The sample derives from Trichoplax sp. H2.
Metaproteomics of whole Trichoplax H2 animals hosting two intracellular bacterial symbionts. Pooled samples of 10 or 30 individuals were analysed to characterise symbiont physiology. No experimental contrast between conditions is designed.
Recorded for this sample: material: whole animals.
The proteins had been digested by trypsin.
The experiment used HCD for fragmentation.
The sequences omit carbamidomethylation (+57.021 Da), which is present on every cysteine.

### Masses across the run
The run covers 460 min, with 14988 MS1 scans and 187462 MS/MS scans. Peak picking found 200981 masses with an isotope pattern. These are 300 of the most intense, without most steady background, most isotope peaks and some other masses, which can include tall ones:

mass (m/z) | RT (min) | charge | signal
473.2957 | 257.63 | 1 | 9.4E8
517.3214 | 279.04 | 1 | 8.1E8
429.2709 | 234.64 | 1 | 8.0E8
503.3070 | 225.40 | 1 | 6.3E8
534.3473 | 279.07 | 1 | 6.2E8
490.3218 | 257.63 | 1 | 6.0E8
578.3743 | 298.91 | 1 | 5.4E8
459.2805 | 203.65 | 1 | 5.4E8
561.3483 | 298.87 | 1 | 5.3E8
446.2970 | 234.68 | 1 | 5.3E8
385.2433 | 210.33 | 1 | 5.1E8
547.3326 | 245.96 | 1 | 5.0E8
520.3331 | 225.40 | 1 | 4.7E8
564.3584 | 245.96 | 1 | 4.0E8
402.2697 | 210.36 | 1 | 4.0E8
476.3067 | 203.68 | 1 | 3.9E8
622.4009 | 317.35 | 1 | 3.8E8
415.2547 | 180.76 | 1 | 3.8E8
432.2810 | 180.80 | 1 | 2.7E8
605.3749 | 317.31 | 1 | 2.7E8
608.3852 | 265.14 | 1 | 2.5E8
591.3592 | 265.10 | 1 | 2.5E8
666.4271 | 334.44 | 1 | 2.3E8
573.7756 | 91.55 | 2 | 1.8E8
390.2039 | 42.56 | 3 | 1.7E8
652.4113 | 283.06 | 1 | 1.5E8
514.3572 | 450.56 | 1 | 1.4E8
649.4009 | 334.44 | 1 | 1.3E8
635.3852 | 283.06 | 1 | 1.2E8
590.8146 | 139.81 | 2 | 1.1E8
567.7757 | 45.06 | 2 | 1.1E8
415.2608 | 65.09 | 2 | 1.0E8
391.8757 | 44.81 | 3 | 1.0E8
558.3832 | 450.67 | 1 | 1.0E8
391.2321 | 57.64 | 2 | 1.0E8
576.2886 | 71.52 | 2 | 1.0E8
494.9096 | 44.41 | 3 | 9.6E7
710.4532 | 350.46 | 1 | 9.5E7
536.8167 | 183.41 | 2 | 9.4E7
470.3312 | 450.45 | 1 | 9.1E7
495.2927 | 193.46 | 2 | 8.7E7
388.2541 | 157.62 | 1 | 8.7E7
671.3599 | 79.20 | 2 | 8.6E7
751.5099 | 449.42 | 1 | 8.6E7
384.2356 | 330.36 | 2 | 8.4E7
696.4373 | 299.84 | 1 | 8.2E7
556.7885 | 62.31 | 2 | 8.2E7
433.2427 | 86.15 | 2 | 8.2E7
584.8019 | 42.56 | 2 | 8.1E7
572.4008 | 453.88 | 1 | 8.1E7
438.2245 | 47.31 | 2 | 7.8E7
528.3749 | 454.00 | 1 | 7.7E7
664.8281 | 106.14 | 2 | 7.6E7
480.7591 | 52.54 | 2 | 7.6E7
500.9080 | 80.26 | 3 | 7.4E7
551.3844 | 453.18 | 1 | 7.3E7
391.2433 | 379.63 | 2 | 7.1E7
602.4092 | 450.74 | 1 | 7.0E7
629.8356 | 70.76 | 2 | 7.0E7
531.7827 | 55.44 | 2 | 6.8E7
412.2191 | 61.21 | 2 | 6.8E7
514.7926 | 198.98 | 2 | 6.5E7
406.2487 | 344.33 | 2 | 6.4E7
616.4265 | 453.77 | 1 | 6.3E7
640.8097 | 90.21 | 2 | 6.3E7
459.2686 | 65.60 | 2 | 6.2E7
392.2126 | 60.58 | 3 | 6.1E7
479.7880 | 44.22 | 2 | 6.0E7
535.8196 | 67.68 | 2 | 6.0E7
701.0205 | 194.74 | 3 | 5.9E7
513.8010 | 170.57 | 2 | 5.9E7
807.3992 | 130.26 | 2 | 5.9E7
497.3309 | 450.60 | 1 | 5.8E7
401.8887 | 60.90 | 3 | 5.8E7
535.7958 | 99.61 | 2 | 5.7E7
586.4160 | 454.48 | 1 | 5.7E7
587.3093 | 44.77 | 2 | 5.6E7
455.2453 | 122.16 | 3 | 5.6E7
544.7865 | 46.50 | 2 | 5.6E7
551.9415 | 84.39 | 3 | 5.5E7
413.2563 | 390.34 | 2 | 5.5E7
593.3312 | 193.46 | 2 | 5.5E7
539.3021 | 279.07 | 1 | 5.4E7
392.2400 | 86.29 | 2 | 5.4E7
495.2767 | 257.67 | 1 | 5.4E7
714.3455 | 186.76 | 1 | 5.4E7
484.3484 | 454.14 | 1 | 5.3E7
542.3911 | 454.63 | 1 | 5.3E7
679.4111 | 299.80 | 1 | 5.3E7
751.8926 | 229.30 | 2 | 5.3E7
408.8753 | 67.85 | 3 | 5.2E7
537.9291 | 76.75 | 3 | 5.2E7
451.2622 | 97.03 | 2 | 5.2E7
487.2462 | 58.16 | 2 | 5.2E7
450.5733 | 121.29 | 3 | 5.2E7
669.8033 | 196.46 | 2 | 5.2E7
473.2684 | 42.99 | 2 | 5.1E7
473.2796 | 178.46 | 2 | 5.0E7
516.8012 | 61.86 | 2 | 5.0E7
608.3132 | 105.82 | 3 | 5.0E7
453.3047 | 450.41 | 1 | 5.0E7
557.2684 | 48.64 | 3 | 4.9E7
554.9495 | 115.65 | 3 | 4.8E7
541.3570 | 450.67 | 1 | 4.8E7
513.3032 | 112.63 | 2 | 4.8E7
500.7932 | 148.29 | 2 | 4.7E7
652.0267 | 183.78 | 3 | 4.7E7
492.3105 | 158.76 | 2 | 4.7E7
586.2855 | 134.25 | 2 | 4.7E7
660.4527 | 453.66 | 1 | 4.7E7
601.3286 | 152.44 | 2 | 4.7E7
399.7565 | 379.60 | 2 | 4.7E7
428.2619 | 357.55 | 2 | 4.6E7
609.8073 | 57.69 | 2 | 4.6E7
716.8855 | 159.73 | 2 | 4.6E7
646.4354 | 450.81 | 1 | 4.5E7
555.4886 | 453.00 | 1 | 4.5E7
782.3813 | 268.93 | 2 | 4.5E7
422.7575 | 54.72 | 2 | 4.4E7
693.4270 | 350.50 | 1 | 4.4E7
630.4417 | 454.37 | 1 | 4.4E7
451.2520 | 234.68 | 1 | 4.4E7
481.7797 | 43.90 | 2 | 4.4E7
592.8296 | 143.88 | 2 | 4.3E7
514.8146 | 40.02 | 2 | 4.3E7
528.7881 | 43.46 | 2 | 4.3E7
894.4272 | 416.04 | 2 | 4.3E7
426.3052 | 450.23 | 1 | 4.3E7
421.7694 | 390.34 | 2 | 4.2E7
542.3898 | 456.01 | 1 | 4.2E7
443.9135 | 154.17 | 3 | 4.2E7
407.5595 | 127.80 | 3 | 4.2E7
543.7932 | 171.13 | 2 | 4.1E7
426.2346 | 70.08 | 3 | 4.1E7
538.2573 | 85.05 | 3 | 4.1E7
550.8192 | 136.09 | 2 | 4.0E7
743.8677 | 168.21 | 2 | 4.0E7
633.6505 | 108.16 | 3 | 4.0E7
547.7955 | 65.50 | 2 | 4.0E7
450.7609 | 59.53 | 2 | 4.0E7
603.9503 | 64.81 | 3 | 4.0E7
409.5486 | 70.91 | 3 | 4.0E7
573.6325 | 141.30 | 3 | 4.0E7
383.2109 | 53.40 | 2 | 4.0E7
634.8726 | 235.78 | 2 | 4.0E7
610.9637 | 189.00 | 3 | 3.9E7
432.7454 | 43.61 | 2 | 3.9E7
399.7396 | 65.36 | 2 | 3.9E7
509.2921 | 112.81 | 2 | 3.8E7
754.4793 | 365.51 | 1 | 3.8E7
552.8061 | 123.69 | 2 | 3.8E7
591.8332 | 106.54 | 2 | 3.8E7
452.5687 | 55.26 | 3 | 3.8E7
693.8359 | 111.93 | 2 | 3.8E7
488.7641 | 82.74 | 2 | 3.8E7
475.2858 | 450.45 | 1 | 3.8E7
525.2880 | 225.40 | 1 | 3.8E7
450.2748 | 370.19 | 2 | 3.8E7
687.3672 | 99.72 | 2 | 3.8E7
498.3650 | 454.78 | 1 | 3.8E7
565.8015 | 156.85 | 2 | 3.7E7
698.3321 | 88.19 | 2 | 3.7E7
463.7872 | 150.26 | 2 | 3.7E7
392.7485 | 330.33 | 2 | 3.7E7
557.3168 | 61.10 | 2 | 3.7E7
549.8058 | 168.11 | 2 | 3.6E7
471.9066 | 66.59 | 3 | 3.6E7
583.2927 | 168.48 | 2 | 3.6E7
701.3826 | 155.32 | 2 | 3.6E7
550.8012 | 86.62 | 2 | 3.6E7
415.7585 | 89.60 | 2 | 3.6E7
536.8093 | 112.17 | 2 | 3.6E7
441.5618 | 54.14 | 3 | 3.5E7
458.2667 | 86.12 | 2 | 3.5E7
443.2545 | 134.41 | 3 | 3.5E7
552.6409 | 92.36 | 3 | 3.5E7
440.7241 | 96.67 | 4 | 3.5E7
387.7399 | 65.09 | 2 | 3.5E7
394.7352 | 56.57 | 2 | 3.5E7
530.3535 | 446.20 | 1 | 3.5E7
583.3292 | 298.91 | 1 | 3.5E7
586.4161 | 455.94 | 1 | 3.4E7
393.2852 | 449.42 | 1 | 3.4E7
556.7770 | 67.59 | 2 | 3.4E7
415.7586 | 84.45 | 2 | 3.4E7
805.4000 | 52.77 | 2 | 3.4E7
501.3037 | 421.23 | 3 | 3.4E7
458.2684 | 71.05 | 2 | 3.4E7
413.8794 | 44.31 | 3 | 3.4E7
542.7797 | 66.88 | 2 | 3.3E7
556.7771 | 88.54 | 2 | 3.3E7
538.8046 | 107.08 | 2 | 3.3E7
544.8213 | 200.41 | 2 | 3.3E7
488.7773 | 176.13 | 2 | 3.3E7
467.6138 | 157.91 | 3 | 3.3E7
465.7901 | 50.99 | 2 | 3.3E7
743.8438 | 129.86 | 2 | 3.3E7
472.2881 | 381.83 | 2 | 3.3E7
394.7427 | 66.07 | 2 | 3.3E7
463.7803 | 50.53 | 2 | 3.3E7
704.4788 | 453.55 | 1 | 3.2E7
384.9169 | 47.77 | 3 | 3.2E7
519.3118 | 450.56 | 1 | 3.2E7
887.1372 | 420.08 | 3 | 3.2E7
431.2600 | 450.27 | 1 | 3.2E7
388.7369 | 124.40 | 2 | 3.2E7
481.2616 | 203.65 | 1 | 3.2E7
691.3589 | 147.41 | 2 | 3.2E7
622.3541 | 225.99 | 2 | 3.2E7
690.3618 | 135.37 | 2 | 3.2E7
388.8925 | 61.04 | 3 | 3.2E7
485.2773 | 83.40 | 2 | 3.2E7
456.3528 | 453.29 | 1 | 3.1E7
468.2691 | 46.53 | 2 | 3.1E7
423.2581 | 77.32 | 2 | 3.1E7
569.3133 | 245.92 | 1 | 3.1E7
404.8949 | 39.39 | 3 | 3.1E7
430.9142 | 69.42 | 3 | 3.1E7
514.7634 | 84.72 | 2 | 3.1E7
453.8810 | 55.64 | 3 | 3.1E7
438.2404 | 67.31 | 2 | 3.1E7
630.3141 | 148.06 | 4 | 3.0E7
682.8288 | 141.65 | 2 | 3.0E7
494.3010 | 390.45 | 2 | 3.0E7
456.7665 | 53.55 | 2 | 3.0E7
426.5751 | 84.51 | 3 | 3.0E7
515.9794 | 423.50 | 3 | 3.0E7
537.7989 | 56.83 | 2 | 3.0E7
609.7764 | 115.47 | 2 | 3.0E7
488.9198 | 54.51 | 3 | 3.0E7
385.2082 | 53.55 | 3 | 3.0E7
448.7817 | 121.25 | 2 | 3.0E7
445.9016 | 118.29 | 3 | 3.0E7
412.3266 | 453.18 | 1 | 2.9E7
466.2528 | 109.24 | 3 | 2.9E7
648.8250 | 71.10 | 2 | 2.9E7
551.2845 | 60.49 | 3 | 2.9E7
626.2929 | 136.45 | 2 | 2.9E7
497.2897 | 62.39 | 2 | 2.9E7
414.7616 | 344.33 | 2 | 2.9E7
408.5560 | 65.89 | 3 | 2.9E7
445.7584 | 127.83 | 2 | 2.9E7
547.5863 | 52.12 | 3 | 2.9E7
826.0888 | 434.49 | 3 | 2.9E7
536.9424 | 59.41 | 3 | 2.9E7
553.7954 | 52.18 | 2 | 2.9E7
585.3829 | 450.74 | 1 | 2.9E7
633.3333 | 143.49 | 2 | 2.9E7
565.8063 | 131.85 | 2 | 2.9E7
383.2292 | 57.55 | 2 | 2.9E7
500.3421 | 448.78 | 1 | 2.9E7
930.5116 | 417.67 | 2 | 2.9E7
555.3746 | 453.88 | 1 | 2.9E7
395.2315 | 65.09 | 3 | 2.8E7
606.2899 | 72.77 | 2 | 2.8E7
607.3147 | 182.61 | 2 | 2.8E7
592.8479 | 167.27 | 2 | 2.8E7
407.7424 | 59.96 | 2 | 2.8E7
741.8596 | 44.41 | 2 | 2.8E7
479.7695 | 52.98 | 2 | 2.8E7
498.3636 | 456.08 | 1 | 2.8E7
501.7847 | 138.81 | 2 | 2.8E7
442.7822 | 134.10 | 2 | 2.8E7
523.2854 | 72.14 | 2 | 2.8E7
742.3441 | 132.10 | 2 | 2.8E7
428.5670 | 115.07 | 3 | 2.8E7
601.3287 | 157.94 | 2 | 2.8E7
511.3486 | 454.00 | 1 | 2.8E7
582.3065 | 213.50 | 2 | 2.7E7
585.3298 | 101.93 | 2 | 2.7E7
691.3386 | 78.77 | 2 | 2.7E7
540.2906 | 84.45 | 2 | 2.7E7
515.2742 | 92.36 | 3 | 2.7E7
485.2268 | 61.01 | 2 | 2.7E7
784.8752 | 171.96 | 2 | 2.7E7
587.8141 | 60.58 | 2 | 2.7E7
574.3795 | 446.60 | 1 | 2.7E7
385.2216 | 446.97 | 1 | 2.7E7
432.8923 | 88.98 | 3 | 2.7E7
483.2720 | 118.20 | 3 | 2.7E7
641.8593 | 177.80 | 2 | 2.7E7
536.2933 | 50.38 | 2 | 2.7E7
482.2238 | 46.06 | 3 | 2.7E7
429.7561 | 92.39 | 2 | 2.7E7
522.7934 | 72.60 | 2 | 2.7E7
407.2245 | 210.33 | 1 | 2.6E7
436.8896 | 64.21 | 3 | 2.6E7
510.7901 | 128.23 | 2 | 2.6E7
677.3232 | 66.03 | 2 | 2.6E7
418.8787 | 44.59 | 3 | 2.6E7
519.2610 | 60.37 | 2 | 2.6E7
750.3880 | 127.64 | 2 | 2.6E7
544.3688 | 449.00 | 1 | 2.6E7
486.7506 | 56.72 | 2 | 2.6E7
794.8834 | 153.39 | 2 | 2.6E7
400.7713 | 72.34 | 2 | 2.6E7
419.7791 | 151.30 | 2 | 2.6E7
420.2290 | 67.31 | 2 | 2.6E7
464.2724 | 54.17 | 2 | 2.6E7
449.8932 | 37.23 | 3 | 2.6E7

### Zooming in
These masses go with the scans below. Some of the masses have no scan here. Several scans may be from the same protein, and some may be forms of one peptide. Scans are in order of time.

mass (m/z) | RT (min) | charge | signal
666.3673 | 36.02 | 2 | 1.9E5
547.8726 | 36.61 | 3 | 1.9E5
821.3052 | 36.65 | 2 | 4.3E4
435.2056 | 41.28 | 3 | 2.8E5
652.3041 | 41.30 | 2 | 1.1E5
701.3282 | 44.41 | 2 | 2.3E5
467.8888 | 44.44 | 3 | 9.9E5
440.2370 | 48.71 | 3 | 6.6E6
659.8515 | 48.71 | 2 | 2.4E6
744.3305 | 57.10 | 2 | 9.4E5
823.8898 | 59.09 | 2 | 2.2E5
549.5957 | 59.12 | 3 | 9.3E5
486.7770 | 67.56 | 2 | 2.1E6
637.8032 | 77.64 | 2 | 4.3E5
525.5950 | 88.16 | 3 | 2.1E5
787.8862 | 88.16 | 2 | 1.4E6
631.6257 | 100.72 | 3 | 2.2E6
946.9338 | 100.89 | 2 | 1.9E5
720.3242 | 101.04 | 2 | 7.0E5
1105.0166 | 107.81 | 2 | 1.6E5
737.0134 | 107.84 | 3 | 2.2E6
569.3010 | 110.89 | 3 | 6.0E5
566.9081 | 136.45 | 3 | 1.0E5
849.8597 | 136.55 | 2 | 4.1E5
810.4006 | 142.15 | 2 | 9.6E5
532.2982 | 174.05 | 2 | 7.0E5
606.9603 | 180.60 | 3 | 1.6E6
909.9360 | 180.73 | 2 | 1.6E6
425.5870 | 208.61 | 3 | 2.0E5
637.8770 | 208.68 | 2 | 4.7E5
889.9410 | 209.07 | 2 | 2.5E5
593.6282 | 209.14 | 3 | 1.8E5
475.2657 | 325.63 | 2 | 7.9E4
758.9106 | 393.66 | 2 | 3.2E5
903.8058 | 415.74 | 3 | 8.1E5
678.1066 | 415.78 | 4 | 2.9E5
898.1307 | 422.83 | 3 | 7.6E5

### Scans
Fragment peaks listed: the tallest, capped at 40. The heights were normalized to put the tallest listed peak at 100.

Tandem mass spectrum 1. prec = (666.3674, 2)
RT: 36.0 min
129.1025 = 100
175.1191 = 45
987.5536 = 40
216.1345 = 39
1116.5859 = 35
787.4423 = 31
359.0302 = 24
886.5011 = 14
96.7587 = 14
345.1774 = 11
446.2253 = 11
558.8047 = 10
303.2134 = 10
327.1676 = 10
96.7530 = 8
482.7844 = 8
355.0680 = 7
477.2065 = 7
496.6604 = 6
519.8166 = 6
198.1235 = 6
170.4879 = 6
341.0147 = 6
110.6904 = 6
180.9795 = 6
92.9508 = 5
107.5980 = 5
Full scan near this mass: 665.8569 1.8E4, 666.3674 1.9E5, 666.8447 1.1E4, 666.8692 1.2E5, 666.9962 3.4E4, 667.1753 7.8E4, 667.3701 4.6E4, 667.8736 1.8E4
Peak labels: -
Possible identities: unassigned

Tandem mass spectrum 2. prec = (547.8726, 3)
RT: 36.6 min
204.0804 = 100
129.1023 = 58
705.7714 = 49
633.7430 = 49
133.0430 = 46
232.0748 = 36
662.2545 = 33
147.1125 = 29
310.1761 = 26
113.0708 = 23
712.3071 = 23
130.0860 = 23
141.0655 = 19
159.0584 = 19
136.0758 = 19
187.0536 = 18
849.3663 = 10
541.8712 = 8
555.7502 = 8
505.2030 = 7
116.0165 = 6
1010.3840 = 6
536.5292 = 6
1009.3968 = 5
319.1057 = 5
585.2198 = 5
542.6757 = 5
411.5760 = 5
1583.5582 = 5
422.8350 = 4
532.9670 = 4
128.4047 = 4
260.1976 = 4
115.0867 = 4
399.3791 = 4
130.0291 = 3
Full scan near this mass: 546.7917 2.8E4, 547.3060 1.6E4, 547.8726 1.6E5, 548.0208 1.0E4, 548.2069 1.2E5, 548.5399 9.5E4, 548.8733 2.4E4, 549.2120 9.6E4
Peak labels: 129.1023 [y1-18]; 130.0860 [y1-17]; 133.0430 [a1]; 136.0758 [Y immonium]; 147.1125 [y1]; 204.0804 [a2]; 232.0748 [b2]; 310.1761 [y2]; 319.1057 [b3]; 505.2030 [y7^2]; 541.8712 [parent-18^3]; 585.2198 [y8^2]; 633.7430 [y9^2]; 662.2545 [y10^2]; 705.7714 [y11^2]; 712.3071 [y5]; 849.3663 [y6]; 1009.3968 [y7]
Possible identities:
  CASGPCCHNCQYK: 99%

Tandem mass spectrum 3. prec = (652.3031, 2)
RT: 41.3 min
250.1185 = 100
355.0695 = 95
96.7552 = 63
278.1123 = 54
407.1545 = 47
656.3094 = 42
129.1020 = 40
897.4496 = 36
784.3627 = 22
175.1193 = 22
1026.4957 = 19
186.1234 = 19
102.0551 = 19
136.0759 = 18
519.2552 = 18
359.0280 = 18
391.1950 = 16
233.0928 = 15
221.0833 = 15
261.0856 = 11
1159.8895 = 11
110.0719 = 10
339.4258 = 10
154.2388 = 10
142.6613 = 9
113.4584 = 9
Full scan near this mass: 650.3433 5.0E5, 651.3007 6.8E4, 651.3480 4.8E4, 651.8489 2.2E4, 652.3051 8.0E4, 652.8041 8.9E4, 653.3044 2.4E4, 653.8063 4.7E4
Peak labels: 102.0551 [E immonium]; 110.0719 [H immonium]; 136.0759 [Y immonium]; 175.1193 [y1]; 250.1185 [a2]; 261.0856 [b2-17]; 278.1123 [b2]; 391.1950 [y3]; 407.1545 [b3]; 519.2552 [y4]; 656.3094 [y5]; 784.3627 [y6]; 897.4496 [y7]; 1026.4957 [y8]
Possible identities:
  NYEIQHQSER: 99%

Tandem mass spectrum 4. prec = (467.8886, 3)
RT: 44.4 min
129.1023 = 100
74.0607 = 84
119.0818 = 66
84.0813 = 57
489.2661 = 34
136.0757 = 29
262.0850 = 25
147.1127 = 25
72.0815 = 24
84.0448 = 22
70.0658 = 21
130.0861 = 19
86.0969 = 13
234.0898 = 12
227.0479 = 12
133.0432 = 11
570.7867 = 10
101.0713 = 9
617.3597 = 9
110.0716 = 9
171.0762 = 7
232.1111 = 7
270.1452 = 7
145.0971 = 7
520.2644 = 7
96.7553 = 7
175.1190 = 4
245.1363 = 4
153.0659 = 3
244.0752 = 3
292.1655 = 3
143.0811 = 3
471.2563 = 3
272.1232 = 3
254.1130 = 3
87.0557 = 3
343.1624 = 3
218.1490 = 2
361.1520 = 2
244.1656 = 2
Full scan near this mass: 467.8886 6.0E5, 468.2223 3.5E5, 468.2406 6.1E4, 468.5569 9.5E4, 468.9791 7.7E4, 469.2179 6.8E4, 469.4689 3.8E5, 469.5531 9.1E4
Peak labels: 70.0658 [P immonium]; 72.0815 [V immonium]; 74.0607 [y1^2]; 84.0813 [K-17 immonium]; 129.1023 [y1-18]; 130.0861 [y1-17]; 133.0432 [C(cam) immonium]; 136.0757 [Y immonium]; 147.1127 [y1]; 218.1490 [y2]; 234.0898 [a2]; 244.0752 [b2-18]; 245.1363 [y5^2]; 254.1130 [int PSS-18]; 262.0850 [b2]; 272.1232 [int PSS]; 292.1655 [int YK]; 343.1624 [int PSSA]; 361.1520 [int TCV]; 471.2563 [y5-18]; 489.2661 [y5]; 520.2644 [y9^2]; 570.7867 [y10^2]; 617.3597 [y6]
Possible identities:
  TCTCVYKPSSAK: 99%

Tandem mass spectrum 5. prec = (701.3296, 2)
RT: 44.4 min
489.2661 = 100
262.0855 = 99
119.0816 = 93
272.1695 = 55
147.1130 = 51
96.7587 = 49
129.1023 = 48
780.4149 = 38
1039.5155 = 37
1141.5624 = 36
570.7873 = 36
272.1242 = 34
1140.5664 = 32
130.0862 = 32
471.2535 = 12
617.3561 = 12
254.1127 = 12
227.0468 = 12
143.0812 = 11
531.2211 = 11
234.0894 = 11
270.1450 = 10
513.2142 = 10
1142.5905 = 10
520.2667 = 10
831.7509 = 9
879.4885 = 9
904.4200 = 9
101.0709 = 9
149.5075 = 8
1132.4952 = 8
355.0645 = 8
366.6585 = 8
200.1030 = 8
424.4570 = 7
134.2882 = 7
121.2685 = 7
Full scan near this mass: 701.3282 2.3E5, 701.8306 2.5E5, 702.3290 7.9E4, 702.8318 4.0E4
Same neutral mass as scan 4, at another charge and at about the same time. The peaks in common include scan 4's b2, y1, y5, y6, y9^2 and y10^2.
Peak labels: 129.1023 [y1-18]; 130.0862 [y1-17]; 147.1130 [y1]; 234.0894 [a2]; 254.1127 [int PSS-18]; 262.0855 [b2]; 272.1242 [int PSS]; 471.2535 [y5-18]; 489.2661 [y5]; 520.2667 [y9^2]; 570.7873 [y10^2]; 617.3561 [y6]; 780.4149 [y7]; 879.4885 [y8]; 1039.5155 [y9]; 1140.5664 [y10]; 1141.5624 [y10 iso1]
Possible identities:
  TCTCVYKPSSAK: 99%

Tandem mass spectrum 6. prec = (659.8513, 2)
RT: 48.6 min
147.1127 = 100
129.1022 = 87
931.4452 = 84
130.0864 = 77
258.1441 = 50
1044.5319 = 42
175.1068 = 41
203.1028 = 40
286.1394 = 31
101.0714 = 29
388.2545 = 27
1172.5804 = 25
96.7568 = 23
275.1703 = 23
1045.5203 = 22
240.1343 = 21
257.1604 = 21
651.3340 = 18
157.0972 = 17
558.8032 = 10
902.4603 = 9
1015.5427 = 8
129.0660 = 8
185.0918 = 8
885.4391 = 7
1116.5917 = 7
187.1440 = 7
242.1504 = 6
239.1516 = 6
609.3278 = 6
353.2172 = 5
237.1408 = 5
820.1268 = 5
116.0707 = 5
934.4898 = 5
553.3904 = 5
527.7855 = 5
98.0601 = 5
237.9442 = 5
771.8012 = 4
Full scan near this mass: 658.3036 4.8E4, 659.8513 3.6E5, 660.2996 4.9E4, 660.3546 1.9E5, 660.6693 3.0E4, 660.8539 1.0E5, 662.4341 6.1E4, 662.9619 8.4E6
Peak labels: 101.0714 [Q immonium]; 129.1022 [y1-18]; 130.0864 [y1-17]; 147.1127 [y1]; 175.1068 [a2]; 185.0918 [b2-18]; 203.1028 [b2]; 242.1504 [int IQ]; 257.1604 [y2-18]; 258.1441 [y2-17]; 275.1703 [y2]; 286.1394 [b3-18]; 388.2545 [y3]; 558.8032 [y9^2]; 609.3278 [y10^2]; 651.3340 [parent-17^2]; 885.4391 [y7-17]; 902.4603 [y7]; 931.4452 [b8]; 1015.5427 [y8]; 1044.5319 [b9]; 1116.5917 [y9]; 1172.5804 [b10]
Possible identities:
  TTTINREDIQK: 99%

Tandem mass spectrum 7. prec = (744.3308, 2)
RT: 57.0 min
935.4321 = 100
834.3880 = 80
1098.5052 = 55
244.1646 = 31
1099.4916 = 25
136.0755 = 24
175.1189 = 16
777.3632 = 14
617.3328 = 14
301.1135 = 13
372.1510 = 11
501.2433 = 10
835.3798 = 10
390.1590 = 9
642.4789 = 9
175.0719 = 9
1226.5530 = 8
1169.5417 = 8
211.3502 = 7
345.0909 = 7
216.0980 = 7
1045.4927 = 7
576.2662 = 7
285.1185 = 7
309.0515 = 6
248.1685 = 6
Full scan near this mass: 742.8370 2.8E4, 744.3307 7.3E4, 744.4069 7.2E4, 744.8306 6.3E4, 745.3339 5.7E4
Peak labels: 136.0755 [Y immonium]; 175.0719 [b2]; 175.1189 [y1]; 216.0980 [int SGA]; 301.1135 [b4-18]; 372.1510 [b5-18]; 390.1590 [b5]; 576.2662 [y11-18^2]; 617.3328 [y6]; 777.3632 [y7]; 834.3880 [y8]; 935.4321 [y9]; 1098.5052 [y10]; 1169.5417 [y11]; 1226.5530 [y12]
Possible identities:
  SSSGAYTGCSAANVR: 99%

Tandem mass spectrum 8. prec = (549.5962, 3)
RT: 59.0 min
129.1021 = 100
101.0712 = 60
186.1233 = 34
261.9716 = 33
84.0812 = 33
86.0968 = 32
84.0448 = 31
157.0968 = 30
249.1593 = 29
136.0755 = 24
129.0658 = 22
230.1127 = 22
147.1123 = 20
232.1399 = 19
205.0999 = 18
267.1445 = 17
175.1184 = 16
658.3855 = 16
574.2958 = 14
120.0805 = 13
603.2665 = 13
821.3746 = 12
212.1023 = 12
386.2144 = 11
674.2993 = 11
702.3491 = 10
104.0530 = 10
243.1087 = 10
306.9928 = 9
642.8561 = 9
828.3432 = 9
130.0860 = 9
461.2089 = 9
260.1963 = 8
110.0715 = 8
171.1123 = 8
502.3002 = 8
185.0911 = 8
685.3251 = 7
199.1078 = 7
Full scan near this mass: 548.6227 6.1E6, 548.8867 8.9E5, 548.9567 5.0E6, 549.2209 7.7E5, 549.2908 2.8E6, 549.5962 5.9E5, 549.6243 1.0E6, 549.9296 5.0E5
Peak labels: 84.0448 [E-18 immonium]; 86.0968 [L/I immonium]; 101.0712 [Q immonium]; 175.1184 [y1]; 232.1399 [y2]; 461.2089 [y4]; 574.2958 [y5]; 685.3251 [y6-17]; 702.3491 [y6]; 828.3432 [b8-18]
Possible identities:
  SERGDEATVQLNDGR: 90%

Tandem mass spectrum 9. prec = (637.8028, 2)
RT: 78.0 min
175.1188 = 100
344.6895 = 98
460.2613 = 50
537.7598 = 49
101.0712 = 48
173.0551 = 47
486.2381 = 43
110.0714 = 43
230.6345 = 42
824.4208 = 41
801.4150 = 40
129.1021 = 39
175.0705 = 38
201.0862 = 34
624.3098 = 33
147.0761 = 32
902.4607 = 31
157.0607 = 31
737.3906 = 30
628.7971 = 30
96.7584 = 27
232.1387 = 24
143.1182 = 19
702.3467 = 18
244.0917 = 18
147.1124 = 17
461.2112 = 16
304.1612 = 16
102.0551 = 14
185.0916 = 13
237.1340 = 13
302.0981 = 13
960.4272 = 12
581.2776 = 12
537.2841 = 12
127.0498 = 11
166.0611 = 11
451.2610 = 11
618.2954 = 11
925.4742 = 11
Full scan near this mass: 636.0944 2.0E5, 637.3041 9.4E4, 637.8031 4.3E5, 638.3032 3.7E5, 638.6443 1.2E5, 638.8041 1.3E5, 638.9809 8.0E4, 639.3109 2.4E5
Against scan 8, the neutral mass is about 372.18 Da lighter. Recurring here: scan 8's y1, y2, y4 and y6.
Peak labels: 101.0712 [Q immonium]; 102.0551 [E immonium]; 173.0551 [b2]; 175.1188 [y1]; 232.1387 [y2]; 302.0981 [b3]; 461.2112 [y4]; 628.7971 [parent-18^2]; 702.3467 [y6]; 801.4150 [y7]; 902.4607 [y8]
Possible identities:
  GDEATVQLNDGR: 99%

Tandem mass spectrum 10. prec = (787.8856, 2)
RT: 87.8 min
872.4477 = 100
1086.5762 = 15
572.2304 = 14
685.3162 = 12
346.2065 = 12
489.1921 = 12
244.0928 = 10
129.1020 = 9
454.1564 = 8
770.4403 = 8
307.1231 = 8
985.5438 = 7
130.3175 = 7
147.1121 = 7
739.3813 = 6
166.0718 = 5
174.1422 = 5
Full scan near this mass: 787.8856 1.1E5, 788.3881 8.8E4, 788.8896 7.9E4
Peak labels: 129.1020 [y1-18]; 147.1121 [y1]; 244.0928 [int DQ]; 346.2065 [y3]; 489.1921 [b5]; 572.2304 [b6-18]; 685.3162 [b7-18]; 872.4477 [y8]; 1086.5762 [y10]
Possible identities:
  SSDQATLPDNTVAQK: 90%

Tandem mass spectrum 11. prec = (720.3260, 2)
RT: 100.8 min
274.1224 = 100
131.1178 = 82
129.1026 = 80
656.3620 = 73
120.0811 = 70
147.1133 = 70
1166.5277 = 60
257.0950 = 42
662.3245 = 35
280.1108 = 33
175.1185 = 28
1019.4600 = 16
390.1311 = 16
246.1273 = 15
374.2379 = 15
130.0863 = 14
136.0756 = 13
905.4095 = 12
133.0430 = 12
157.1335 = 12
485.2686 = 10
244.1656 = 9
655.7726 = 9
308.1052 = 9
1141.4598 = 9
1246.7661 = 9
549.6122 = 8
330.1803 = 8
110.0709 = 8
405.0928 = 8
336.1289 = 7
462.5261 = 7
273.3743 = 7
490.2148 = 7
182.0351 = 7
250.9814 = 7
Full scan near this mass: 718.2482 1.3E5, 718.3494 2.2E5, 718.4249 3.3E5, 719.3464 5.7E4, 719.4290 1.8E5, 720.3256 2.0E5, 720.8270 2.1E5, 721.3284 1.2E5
Peak labels: 120.0811 [F immonium]; 129.1026 [y1-18]; 130.0863 [y1-17]; 133.0430 [C(cam) immonium]; 147.1133 [y1]; 246.1273 [a2]; 274.1224 [b2]; 280.1108 [int CF-28]; 308.1052 [int CF]; 374.2379 [y3]; 485.2686 [y4-17]; 662.3245 [y5]; 905.4095 [y7]; 1019.4600 [y8]; 1166.5277 [y9]
Possible identities:
  ICFNNECQNIK: 99%

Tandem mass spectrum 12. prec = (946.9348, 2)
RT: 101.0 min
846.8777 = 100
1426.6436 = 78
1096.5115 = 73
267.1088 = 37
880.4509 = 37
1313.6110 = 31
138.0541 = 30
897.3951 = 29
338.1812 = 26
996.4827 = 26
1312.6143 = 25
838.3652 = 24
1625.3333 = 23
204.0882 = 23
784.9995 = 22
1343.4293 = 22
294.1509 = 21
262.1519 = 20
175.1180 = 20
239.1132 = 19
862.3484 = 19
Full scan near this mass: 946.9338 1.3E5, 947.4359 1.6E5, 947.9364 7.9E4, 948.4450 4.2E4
Peak labels: 175.1180 [y1]; 239.1132 [int TH]; 262.1519 [y2]; 267.1088 [int HE]; 338.1812 [b3]; 838.3652 [y15-17^2]; 846.8777 [y15^2]; 880.4509 [y8]; 897.3951 [y16^2]; 1096.5115 [y10]; 1312.6143 [y12]; 1313.6110 [y12 iso1]; 1426.6436 [y13]
Possible identities:
  VTHENSETDAATEFVSR: 99%

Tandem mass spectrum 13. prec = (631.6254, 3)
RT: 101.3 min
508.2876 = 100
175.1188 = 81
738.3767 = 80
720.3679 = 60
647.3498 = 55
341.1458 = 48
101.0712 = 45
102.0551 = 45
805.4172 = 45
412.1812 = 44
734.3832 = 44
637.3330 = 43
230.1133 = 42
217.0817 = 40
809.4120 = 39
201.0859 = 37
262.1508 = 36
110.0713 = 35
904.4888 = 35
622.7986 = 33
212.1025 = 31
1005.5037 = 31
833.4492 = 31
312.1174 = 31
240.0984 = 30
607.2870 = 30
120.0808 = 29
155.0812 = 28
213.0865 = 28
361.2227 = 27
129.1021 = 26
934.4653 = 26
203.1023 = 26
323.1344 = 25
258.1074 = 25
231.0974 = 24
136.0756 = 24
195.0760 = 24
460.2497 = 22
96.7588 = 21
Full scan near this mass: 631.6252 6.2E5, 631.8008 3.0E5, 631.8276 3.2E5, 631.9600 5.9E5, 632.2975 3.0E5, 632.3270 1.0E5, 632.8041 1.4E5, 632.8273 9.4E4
Peak labels: 102.0551 [E immonium]; 110.0713 [H immonium]; 120.0808 [F immonium]; 175.1188 [y1]; 262.1508 [y2]; 361.2227 [y3]; 508.2876 [y4]; 637.3330 [y5]; 720.3679 [y6-18]; 738.3767 [y6]; 809.4120 [y7]
Possible identities:
  VTHENSETDAATEFVSR: 90%
Probably co-isolated: QEAEASPFVER (2+, m/z 631.80): 258.1074 [b2]; 647.3498 [y5]; 734.3832 [y6]; 805.4172 [y7]; 934.4653 [y8]; 1005.5037 [y9]

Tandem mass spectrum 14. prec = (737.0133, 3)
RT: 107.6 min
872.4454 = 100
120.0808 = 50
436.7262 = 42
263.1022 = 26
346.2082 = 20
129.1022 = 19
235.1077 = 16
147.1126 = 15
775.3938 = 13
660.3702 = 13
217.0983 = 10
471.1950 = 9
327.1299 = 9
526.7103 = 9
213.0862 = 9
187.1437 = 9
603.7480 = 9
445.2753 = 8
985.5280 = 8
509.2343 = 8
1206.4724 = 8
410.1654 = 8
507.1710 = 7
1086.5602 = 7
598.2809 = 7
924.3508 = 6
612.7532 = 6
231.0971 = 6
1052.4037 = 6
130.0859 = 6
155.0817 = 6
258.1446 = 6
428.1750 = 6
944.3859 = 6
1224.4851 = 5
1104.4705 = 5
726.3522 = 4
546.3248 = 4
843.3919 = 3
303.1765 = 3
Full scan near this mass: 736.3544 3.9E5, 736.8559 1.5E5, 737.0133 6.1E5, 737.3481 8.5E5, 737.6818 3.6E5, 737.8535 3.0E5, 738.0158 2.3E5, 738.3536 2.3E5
Relative to scan 10, the neutral mass is about 634.26 Da heavier. Shared peaks include that scan's y1, y3 and y8.
Peak labels: 120.0808 [F immonium]; 129.1022 [y1-18]; 130.0859 [y1-17]; 147.1126 [y1]; 213.0862 [int PD]; 235.1077 [a2]; 258.1446 [y2-17]; 263.1022 [b2]; 327.1299 [int PDN]; 346.2082 [y3]; 428.1750 [int PDNT]; 436.7262 [y8^2]; 445.2753 [y4]; 507.1710 [b4]; 526.7103 [b9^2]; 546.3248 [y5]; 598.2809 [int PDNTVA]; 603.7480 [b11-18^2]; 612.7532 [b11^2]; 660.3702 [y6]; 775.3938 [y7]; 872.4454 [y8]; 924.3508 [b8]; 985.5280 [y9]
Possible identities:
  FDEDKSSDQATLPDNTVAQK: 99%

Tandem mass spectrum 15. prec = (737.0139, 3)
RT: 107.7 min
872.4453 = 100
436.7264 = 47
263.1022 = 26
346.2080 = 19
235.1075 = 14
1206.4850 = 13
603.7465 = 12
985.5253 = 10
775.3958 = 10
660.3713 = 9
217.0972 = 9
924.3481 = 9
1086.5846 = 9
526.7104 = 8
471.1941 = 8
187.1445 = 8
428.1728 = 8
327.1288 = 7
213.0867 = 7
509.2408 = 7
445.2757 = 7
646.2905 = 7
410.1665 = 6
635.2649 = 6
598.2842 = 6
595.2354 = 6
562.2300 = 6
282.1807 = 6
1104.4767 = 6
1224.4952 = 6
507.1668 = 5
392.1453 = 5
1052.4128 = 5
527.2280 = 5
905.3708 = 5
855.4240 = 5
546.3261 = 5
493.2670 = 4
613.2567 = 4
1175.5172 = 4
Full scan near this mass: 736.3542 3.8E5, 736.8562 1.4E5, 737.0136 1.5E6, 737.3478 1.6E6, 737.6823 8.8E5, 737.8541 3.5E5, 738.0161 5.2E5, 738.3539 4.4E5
The same precursor as scan 14 and at about the same time. Shared peaks include that scan's y3, y4, y5, y6, y7, y8, y8^2 and y9.
Peak labels: 213.0867 [int PD]; 235.1075 [a2]; 263.1022 [b2]; 327.1288 [int PDN]; 346.2080 [y3]; 392.1453 [b3]; 436.7264 [y8^2]; 445.2757 [y4]; 493.2670 [y9^2]; 507.1668 [b4]; 526.7104 [b9^2]; 546.3261 [y5]; 562.2300 [b10^2]; 598.2842 [int PDNTVA]; 603.7465 [b11-18^2]; 635.2649 [b5]; 660.3713 [y6]; 775.3958 [y7]; 855.4240 [y8-17]; 872.4453 [y8]; 924.3481 [b8]; 985.5253 [y9]; 1052.4128 [b9]; 1086.5846 [y10]; 1206.4850 [b11-18]; 1224.4952 [b11]
Possible identities:
  FDEDKSSDQATLPDNTVAQK: 99%

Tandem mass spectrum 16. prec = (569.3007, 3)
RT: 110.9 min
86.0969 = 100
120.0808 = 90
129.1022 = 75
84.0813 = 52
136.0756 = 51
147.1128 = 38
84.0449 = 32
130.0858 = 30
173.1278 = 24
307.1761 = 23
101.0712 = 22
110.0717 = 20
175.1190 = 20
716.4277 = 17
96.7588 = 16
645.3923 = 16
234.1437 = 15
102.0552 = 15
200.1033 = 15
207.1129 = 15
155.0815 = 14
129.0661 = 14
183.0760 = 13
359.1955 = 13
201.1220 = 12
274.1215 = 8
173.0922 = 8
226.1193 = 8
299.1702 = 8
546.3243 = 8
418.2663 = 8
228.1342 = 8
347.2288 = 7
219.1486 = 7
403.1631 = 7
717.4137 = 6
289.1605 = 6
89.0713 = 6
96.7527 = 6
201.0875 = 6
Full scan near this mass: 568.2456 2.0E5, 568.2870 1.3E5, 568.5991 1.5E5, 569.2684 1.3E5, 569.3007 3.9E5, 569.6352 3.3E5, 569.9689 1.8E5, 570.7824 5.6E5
Peak labels: 84.0449 [Q-17 immonium]; 84.0813 [K-17 immonium]; 86.0969 [L/I immonium]; 101.0712 [Q immonium]; 120.0808 [F immonium]; 129.1022 [y1-18]; 130.0858 [y1-17]; 147.1128 [y1]; 183.0760 [b2-17]; 200.1033 [b2]; 201.1220 [y4-17^2]; 228.1342 [int VQ]; 234.1437 [y2]; 299.1702 [int AVQ]; 347.2288 [y3]; 418.2663 [y4]; 546.3243 [y5]; 645.3923 [y6]; 716.4277 [y7]
Possible identities:
  AQNKDQASFAVQALSK: 99%

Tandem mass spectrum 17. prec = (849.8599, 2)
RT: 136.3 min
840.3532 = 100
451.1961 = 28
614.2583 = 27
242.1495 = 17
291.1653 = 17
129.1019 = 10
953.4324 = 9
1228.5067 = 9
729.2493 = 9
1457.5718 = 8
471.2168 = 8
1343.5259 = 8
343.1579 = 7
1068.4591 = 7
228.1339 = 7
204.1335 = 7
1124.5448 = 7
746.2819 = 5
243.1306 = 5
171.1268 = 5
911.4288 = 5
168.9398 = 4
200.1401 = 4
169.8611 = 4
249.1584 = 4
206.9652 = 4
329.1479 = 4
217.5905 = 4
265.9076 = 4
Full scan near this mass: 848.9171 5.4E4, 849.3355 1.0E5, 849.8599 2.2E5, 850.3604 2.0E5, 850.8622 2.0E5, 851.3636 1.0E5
Peak labels: 129.1019 [y1-18]; 200.1401 [int IN-28]; 204.1335 [y2]; 228.1339 [int IN]; 242.1495 [b3]; 291.1653 [y3]; 343.1579 [int IND]; 451.1961 [y4]; 471.2168 [b5]; 614.2583 [y5]; 729.2493 [b7-17]; 746.2819 [b7]; 840.3532 [y7]; 953.4324 [y8]; 1068.4591 [y9]; 1228.5067 [y10]; 1343.5259 [y11]; 1457.5718 [y12]
Possible identities:
  GAINDCDLPEYCSGK: 99%

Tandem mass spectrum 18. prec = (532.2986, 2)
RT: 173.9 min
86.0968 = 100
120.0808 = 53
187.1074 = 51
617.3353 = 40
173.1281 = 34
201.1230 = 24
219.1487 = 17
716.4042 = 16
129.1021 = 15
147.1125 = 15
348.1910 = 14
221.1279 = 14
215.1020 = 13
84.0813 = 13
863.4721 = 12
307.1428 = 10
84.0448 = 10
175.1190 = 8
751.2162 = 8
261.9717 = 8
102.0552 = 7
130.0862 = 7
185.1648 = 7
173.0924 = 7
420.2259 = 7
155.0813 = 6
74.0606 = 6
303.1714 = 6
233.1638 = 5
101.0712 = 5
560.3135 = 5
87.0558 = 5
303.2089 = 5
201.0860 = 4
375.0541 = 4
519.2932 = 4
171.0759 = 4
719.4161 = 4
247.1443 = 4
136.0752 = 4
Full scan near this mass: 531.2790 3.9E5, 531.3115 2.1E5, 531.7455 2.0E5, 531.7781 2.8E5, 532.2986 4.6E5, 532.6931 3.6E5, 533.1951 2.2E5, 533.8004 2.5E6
Peak labels: 86.0968 [L/I immonium]; 120.0808 [F immonium]; 173.1281 [a2]; 175.1190 [y1]; 201.1230 [b2]; 219.1487 [int FV-28]; 247.1443 [int FV]; 348.1910 [b3]; 560.3135 [y6]; 617.3353 [y7]; 716.4042 [y8]; 863.4721 [y9]
Possible identities:
  SLFVGSALGGR: 99%

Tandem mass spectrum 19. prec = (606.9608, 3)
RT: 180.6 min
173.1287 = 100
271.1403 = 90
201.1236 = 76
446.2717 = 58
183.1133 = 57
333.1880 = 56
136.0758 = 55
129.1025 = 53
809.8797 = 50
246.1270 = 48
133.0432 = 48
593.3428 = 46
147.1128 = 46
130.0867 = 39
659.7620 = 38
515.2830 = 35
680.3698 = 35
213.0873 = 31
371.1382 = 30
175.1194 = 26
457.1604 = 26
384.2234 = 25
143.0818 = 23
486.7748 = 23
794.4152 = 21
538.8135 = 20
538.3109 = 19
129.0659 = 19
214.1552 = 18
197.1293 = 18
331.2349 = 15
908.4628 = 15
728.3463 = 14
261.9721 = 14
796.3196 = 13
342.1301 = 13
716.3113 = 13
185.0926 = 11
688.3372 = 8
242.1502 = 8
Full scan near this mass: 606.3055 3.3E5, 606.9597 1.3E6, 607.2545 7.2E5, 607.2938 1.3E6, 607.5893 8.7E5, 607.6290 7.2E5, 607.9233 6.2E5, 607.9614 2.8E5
Peak labels: 143.0818 [b2]; 175.1194 [y1]; 271.1403 [b3]; 333.1880 [y3]; 342.1301 [int PDE]; 384.2234 [b4]; 446.2717 [y4]; 593.3428 [y5]; 680.3698 [y6]; 794.4152 [y7]; 908.4628 [y8]
Possible identities:
  AAQLPDEDANNSFLGTR: 99%

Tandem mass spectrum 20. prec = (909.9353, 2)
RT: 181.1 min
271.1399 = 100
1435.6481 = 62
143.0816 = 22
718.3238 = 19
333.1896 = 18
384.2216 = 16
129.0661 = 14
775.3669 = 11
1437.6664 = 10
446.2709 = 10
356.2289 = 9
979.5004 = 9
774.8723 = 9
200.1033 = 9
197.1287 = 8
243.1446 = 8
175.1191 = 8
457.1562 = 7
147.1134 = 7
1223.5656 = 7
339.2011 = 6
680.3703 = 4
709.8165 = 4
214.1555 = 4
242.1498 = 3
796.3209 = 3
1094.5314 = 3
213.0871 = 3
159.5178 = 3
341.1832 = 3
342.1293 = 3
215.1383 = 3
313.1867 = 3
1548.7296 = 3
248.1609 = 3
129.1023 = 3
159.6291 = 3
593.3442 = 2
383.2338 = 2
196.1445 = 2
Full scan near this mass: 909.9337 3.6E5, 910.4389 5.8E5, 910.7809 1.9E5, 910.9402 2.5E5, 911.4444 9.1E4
Same neutral mass as scan 19, in a different charge state. Recurring here: that scan's b2, b3, b4, y1, y3, y4, y5 and y6.
Peak labels: 143.0816 [b2]; 175.1191 [y1]; 200.1033 [int AQ]; 213.0871 [int PD]; 214.1555 [int QL-28]; 242.1498 [int QL]; 243.1446 [a3]; 271.1399 [b3]; 313.1867 [int AQL]; 333.1896 [y3]; 339.2011 [int QLP]; 342.1293 [int PDE]; 356.2289 [a4]; 384.2216 [b4]; 446.2709 [y4]; 457.1562 [int PDED]; 593.3442 [y5]; 680.3703 [y6]; 709.8165 [y13-17^2]; 718.3238 [y13^2]; 774.8723 [y14^2]; 775.3669 [y14^2 iso1]; 979.5004 [y9]; 1094.5314 [y10]; 1223.5656 [y11]; 1435.6481 [y13]; 1548.7296 [y14]
Possible identities:
  AAQLPDEDANNSFLGTR: 99%

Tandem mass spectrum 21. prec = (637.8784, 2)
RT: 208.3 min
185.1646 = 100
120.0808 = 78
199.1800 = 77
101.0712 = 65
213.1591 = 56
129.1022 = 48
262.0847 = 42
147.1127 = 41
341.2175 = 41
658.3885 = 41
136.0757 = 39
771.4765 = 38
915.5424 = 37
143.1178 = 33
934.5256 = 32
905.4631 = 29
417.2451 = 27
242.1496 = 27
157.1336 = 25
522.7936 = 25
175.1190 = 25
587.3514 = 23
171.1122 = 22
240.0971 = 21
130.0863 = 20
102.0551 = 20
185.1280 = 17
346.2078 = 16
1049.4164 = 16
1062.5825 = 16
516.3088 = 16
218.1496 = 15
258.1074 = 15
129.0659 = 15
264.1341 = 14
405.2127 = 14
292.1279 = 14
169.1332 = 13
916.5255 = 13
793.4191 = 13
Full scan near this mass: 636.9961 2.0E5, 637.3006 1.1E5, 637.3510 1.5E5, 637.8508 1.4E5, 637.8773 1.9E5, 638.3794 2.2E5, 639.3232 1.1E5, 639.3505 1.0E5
Peak labels: 101.0712 [Q immonium]; 129.0659 [int AG]; 129.1022 [y1-18]; 130.0863 [y1-17]; 136.0757 [Y immonium]; 143.1178 [int AV-28]; 147.1127 [y1]; 157.1336 [int LA-28]; 171.1122 [int AV]; 185.1280 [int LA]; 185.1646 [a2]; 213.1591 [b2]; 218.1496 [y2]; 242.1496 [int IQ]; 264.1341 [int QY-28]; 292.1279 [int QY]; 341.2175 [b3]; 346.2078 [y4]; 405.2127 [int IQY]; 417.2451 [y5]; 516.3088 [y6]; 587.3514 [y7]; 658.3885 [y8]; 771.4765 [y9]; 934.5256 [y10]; 1062.5825 [y11]
Possible identities:
  VIQYLAAVAGAAK: 99%

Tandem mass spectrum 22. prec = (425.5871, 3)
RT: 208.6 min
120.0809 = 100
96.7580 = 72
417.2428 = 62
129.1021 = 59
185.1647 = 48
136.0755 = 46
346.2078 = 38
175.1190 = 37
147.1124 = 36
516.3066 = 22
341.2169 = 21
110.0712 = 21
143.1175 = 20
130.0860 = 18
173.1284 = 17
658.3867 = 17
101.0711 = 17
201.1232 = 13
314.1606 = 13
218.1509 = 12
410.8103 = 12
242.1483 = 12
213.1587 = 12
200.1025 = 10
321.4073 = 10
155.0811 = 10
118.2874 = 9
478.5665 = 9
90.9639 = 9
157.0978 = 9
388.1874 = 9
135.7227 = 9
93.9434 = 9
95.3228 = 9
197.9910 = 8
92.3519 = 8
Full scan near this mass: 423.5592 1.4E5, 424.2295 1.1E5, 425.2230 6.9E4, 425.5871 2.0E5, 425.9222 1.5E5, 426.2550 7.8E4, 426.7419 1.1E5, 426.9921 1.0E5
The same neutral mass as scan 21, at another charge and at about the same time. Shared peaks include that scan's b2, b3, y1, y2, y4, y5, y6 and y8.
Peak labels: 101.0711 [Q immonium]; 129.1021 [y1-18]; 130.0860 [y1-17]; 136.0755 [Y immonium]; 147.1124 [y1]; 185.1647 [a2]; 200.1025 [int AGA]; 201.1232 [y2-17]; 213.1587 [b2]; 218.1509 [y2]; 242.1483 [int IQ]; 341.2169 [b3]; 346.2078 [y4]; 417.2428 [y5]; 516.3066 [y6]; 658.3867 [y8]
Possible identities:
  VIQYLAAVAGAAK: 99%

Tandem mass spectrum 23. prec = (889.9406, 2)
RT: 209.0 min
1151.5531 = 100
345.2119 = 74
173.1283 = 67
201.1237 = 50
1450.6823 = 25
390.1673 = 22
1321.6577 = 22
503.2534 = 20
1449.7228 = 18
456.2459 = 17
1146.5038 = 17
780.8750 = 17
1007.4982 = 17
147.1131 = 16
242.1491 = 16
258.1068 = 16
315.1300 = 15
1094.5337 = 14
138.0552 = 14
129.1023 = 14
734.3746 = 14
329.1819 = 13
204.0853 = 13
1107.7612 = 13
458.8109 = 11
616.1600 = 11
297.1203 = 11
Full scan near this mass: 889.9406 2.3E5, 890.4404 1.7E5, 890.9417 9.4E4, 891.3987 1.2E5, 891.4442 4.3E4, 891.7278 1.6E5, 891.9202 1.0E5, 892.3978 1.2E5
Peak labels: 129.1023 [y1-18]; 147.1131 [y1]; 173.1283 [a2]; 201.1237 [b2]; 242.1491 [int LQ]; 258.1068 [int QE]; 297.1203 [int QEG-18]; 315.1300 [int QEG]; 329.1819 [b3]; 345.2119 [y3]; 456.2459 [y4-17]; 780.8750 [y14-18^2]; 1007.4982 [y8]; 1094.5337 [y9]; 1151.5531 [y10]; 1321.6577 [y12]
Possible identities:
  SLQEGLGSCLFNQPTK: 99%

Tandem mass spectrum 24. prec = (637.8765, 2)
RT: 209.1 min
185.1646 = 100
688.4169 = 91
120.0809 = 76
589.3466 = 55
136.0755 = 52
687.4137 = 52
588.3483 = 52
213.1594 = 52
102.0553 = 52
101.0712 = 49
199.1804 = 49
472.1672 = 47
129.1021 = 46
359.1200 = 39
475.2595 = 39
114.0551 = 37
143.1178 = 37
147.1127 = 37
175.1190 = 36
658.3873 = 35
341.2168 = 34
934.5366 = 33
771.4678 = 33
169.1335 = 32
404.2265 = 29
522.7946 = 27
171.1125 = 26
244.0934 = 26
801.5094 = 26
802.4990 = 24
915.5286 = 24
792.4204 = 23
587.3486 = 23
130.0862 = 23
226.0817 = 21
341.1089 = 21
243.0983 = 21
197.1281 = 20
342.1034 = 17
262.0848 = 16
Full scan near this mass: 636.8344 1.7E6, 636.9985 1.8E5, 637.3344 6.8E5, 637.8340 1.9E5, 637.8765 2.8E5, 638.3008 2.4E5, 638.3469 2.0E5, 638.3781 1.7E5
Same neutral mass as scan 22, in a different charge state. Shared peaks include that scan's b2, b3, y1 and y8.
Peak labels: 101.0712 [Q immonium]; 129.1021 [y1-18]; 130.0862 [y1-17]; 136.0755 [Y immonium]; 147.1127 [y1]; 185.1646 [a2]; 213.1594 [b2]; 341.2168 [b3]; 587.3486 [y7]; 588.3483 [y12^2]; 658.3873 [y8]; 771.4678 [y9]; 934.5366 [y10]
Possible identities:
  VIQYLAAVAGAAK: 99%

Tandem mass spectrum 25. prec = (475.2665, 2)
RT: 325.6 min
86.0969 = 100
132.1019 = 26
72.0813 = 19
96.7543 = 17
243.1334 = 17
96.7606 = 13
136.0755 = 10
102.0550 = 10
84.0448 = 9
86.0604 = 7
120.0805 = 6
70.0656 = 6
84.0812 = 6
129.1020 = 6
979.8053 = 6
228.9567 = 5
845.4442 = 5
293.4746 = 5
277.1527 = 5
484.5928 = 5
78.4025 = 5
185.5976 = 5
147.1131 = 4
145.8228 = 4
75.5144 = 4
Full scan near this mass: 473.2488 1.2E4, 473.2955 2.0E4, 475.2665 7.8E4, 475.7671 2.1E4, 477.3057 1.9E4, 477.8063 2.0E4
Peak labels: -
Possible identities: unknown

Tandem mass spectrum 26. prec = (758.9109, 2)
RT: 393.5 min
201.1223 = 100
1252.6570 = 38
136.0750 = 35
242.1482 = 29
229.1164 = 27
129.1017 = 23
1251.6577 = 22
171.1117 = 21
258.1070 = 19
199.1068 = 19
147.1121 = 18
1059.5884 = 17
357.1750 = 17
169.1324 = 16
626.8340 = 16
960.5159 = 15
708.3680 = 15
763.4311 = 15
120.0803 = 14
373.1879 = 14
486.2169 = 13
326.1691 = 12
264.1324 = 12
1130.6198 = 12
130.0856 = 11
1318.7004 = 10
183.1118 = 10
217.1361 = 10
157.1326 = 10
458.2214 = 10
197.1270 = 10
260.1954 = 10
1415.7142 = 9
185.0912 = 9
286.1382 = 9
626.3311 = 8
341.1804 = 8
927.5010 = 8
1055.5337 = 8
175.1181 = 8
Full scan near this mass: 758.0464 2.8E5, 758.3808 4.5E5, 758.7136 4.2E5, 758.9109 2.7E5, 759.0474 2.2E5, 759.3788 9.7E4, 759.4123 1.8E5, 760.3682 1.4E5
Peak labels: 129.1017 [y1-18]; 130.0856 [y1-17]; 147.1121 [y1]; 171.1117 [a2]; 199.1068 [b2]; 260.1954 [y2]; 286.1382 [b3]; 357.1750 [int PSTA]; 458.2214 [b5]; 960.5159 [y8]; 1059.5884 [y9]; 1130.6198 [y10]; 1318.7004 [y12]
Possible identities:
  TPSTAVEEVIETLK: 99%

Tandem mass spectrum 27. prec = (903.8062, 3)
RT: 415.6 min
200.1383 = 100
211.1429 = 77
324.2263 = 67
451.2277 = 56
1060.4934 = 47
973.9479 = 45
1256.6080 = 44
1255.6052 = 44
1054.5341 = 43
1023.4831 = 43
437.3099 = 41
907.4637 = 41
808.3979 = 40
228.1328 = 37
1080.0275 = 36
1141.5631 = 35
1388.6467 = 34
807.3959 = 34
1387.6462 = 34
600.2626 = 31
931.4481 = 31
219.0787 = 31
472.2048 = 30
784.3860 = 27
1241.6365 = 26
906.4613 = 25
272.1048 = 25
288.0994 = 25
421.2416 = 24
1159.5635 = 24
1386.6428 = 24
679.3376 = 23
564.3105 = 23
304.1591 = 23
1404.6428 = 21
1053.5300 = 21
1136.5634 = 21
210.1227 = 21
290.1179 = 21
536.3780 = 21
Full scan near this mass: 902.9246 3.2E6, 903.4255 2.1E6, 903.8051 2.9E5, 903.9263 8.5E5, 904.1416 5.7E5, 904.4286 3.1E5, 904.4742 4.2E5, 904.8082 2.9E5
Peak labels: 200.1383 [a2]; 210.1227 [b2-18]; 211.1429 [int PL]; 228.1328 [b2]; 324.2263 [int PLL]; 421.2416 [b4-17]; 437.3099 [int PLLL]; 472.2048 [y3]; 536.3780 [int PLLLV]; 600.2626 [y4]; 784.3860 [y6]; 931.4481 [y7]; 973.9479 [y16^2]; 1023.4831 [y17^2]; 1060.4934 [y8]; 1080.0275 [y18^2]; 1136.5634 [y19^2]; 1141.5631 [y9-18]; 1159.5635 [y9]; 1241.6365 [y21^2]; 1255.6052 [y10-17]; 1256.6080 [y10-17 iso1]
Possible identities:
  QVPLLLVSNSEEQLVEFAIQHCR: 99%
Probably co-isolated: AM(+15.99)SIMNSFVQDIFER (2+, m/z 902.42): 219.0787 [b2]; 304.1591 [y2]; 451.2277 [y3]; 564.3105 [y4]; 679.3376 [y5]; 807.3959 [y6]; 906.4613 [y7]; 1053.5300 [y8]

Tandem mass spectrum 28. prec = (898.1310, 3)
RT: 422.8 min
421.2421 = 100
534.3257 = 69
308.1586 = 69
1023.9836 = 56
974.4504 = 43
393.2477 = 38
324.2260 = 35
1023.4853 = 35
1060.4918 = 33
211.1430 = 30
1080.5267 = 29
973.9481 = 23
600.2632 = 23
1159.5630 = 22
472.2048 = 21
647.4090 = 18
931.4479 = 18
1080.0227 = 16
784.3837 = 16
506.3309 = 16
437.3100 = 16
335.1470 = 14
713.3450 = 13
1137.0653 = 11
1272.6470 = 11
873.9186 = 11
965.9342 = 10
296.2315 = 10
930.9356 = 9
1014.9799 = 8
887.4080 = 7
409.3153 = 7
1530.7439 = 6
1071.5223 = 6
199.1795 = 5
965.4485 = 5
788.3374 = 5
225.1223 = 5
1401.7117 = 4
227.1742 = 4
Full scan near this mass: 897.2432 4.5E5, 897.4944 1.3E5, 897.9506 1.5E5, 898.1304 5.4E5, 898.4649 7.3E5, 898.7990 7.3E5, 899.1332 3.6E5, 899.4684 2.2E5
Against scan 27, this peptide measures about 17.03 Da lighter. Recurring here: that scan's y4, y6, y7, y8, y9, y16^2, y17^2 and y18^2.
Peak labels: 199.1795 [int LL-28]; 211.1430 [int PL]; 227.1742 [int LL]; 308.1586 [b3]; 324.2260 [int PLL]; 335.1470 [y2]; 393.2477 [a4]; 421.2421 [b4]; 437.3100 [int PLLL]; 472.2048 [y3]; 506.3309 [a5]; 534.3257 [b5]; 600.2632 [y4]; 647.4090 [b6]; 713.3450 [y5]; 784.3837 [y6]; 931.4479 [y7]; 973.9481 [y16^2]; 974.4504 [y16^2 iso1]; 1023.4853 [y17^2]; 1023.9836 [y17^2 iso1]; 1060.4918 [y8]; 1080.0227 [y18^2]; 1080.5267 [y18^2 iso1]; 1159.5630 [y9]; 1272.6470 [y10]
Possible identities:
  (-17.03)-QVPLLLVSNSEEQLVEFAIQHCR: 99%

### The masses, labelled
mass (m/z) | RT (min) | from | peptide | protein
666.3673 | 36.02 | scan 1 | unlabelled | -
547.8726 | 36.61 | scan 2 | CASGPCCHNCQYK | Uncharacterized protein (B3SAV6)
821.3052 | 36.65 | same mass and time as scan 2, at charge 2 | CASGPCCHNCQYK | Uncharacterized protein (B3SAV6)
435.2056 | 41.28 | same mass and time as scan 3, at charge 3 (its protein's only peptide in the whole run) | NYEIQHQSER | Myotubularin phosphatase domain-containing protein (B3RSS9) (rests on one peptide)
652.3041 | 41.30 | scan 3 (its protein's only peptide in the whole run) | NYEIQHQSER | Myotubularin phosphatase domain-containing protein (B3RSS9) (rests on one peptide)
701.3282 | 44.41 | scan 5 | TCTCVYKPSSAK | Uncharacterized protein (B3SAV6)
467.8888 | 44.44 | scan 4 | TCTCVYKPSSAK | Uncharacterized protein (B3SAV6)
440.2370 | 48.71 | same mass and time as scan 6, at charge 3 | TTTINREDIQK | Myosin motor domain-containing protein (B3SCL6)
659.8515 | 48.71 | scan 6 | TTTINREDIQK | Myosin motor domain-containing protein (B3SCL6)
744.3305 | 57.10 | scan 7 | SSSGAYTGCSAANVR | Uncharacterized protein (B3SAV6)
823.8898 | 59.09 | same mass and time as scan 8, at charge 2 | SERGDEATVQLNDGR | Myosin motor domain-containing protein (B3SCL6)
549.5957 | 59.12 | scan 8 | SERGDEATVQLNDGR | Myosin motor domain-containing protein (B3SCL6)
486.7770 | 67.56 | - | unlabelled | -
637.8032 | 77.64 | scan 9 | GDEATVQLNDGR | Myosin motor domain-containing protein (B3SCL6)
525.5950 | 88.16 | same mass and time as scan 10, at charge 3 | SSDQATLPDNTVAQK | Myosin motor domain-containing protein (B3SCL6)
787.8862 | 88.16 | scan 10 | SSDQATLPDNTVAQK | Myosin motor domain-containing protein (B3SCL6)
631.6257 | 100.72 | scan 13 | VTHENSETDAATEFVSR | ADP-ribosylation/Crystallin J1 (B3SA73)
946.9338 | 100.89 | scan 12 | VTHENSETDAATEFVSR | ADP-ribosylation/Crystallin J1 (B3SA73)
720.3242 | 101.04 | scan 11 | ICFNNECQNIK | Uncharacterized protein (B3SAV6)
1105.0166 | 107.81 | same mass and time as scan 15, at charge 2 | FDEDKSSDQATLPDNTVAQK | Myosin motor domain-containing protein (B3SCL6)
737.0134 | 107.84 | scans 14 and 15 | FDEDKSSDQATLPDNTVAQK | Myosin motor domain-containing protein (B3SCL6)
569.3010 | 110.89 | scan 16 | AQNKDQASFAVQALSK | Myosin motor domain-containing protein (B3SCL6)
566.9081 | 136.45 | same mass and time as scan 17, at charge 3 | GAINDCDLPEYCSGK | Uncharacterized protein (B3SAV6)
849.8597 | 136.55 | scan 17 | GAINDCDLPEYCSGK | Uncharacterized protein (B3SAV6)
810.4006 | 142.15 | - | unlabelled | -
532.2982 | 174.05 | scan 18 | SLFVGSALGGR | ADP-ribosylation/Crystallin J1 (B3SA73)
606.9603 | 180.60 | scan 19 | AAQLPDEDANNSFLGTR | ADP-ribosylation/Crystallin J1 (B3SA73)
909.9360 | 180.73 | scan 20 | AAQLPDEDANNSFLGTR | ADP-ribosylation/Crystallin J1 (B3SA73)
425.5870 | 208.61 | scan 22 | VIQYLAAVAGAAK | Myosin motor domain-containing protein (B3SCL6)
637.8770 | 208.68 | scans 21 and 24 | VIQYLAAVAGAAK | Myosin motor domain-containing protein (B3SCL6)
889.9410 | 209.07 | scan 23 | SLQEGLGSCLFNQPTK | Uncharacterized protein (B3SAV6)
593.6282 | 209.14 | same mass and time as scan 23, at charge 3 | SLQEGLGSCLFNQPTK | Uncharacterized protein (B3SAV6)
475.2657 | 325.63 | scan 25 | unlabelled | -
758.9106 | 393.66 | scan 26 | TPSTAVEEVIETLK | ADP-ribosylation/Crystallin J1 (B3SA73)
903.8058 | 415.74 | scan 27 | QVPLLLVSNSEEQLVEFAIQHCR | ADP-ribosylation/Crystallin J1 (B3SA73)
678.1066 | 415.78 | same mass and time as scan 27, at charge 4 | QVPLLLVSNSEEQLVEFAIQHCR | ADP-ribosylation/Crystallin J1 (B3SA73)
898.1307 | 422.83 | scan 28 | (-17.03)-QVPLLLVSNSEEQLVEFAIQHCR | ADP-ribosylation/Crystallin J1 (B3SA73)

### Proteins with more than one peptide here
- Scans 2, 4, 5, 7, 11, 17 and 23: 6 peptides of Uncharacterized protein (TRIADDRAFT_32445, B3SAV6, Trichoplax adhaerens). These scans cover residues 176-187, 214-229, 273-285, 293-307, 374-388 and 455-465 of its 524 residues.
- Scans 6, 8, 9, 10, 14, 15, 16, 21, 22 and 24: 7 peptides of Myosin motor domain-containing protein (TRIADDRAFT_51158, B3SCL6, Trichoplax adhaerens). These scans cover residues 56-81, 194-206, 357-376 and 407-422 of its 538 residues.
- Scans 12, 13, 18, 19, 20, 26, 27 and 28: 5 peptides of ADP-ribosylation/Crystallin J1 (TRIADDRAFT_61158, B3SA73, Trichoplax adhaerens). These scans cover residues 38-77, 88-101, 117-133 and 185-195 of its 223 residues.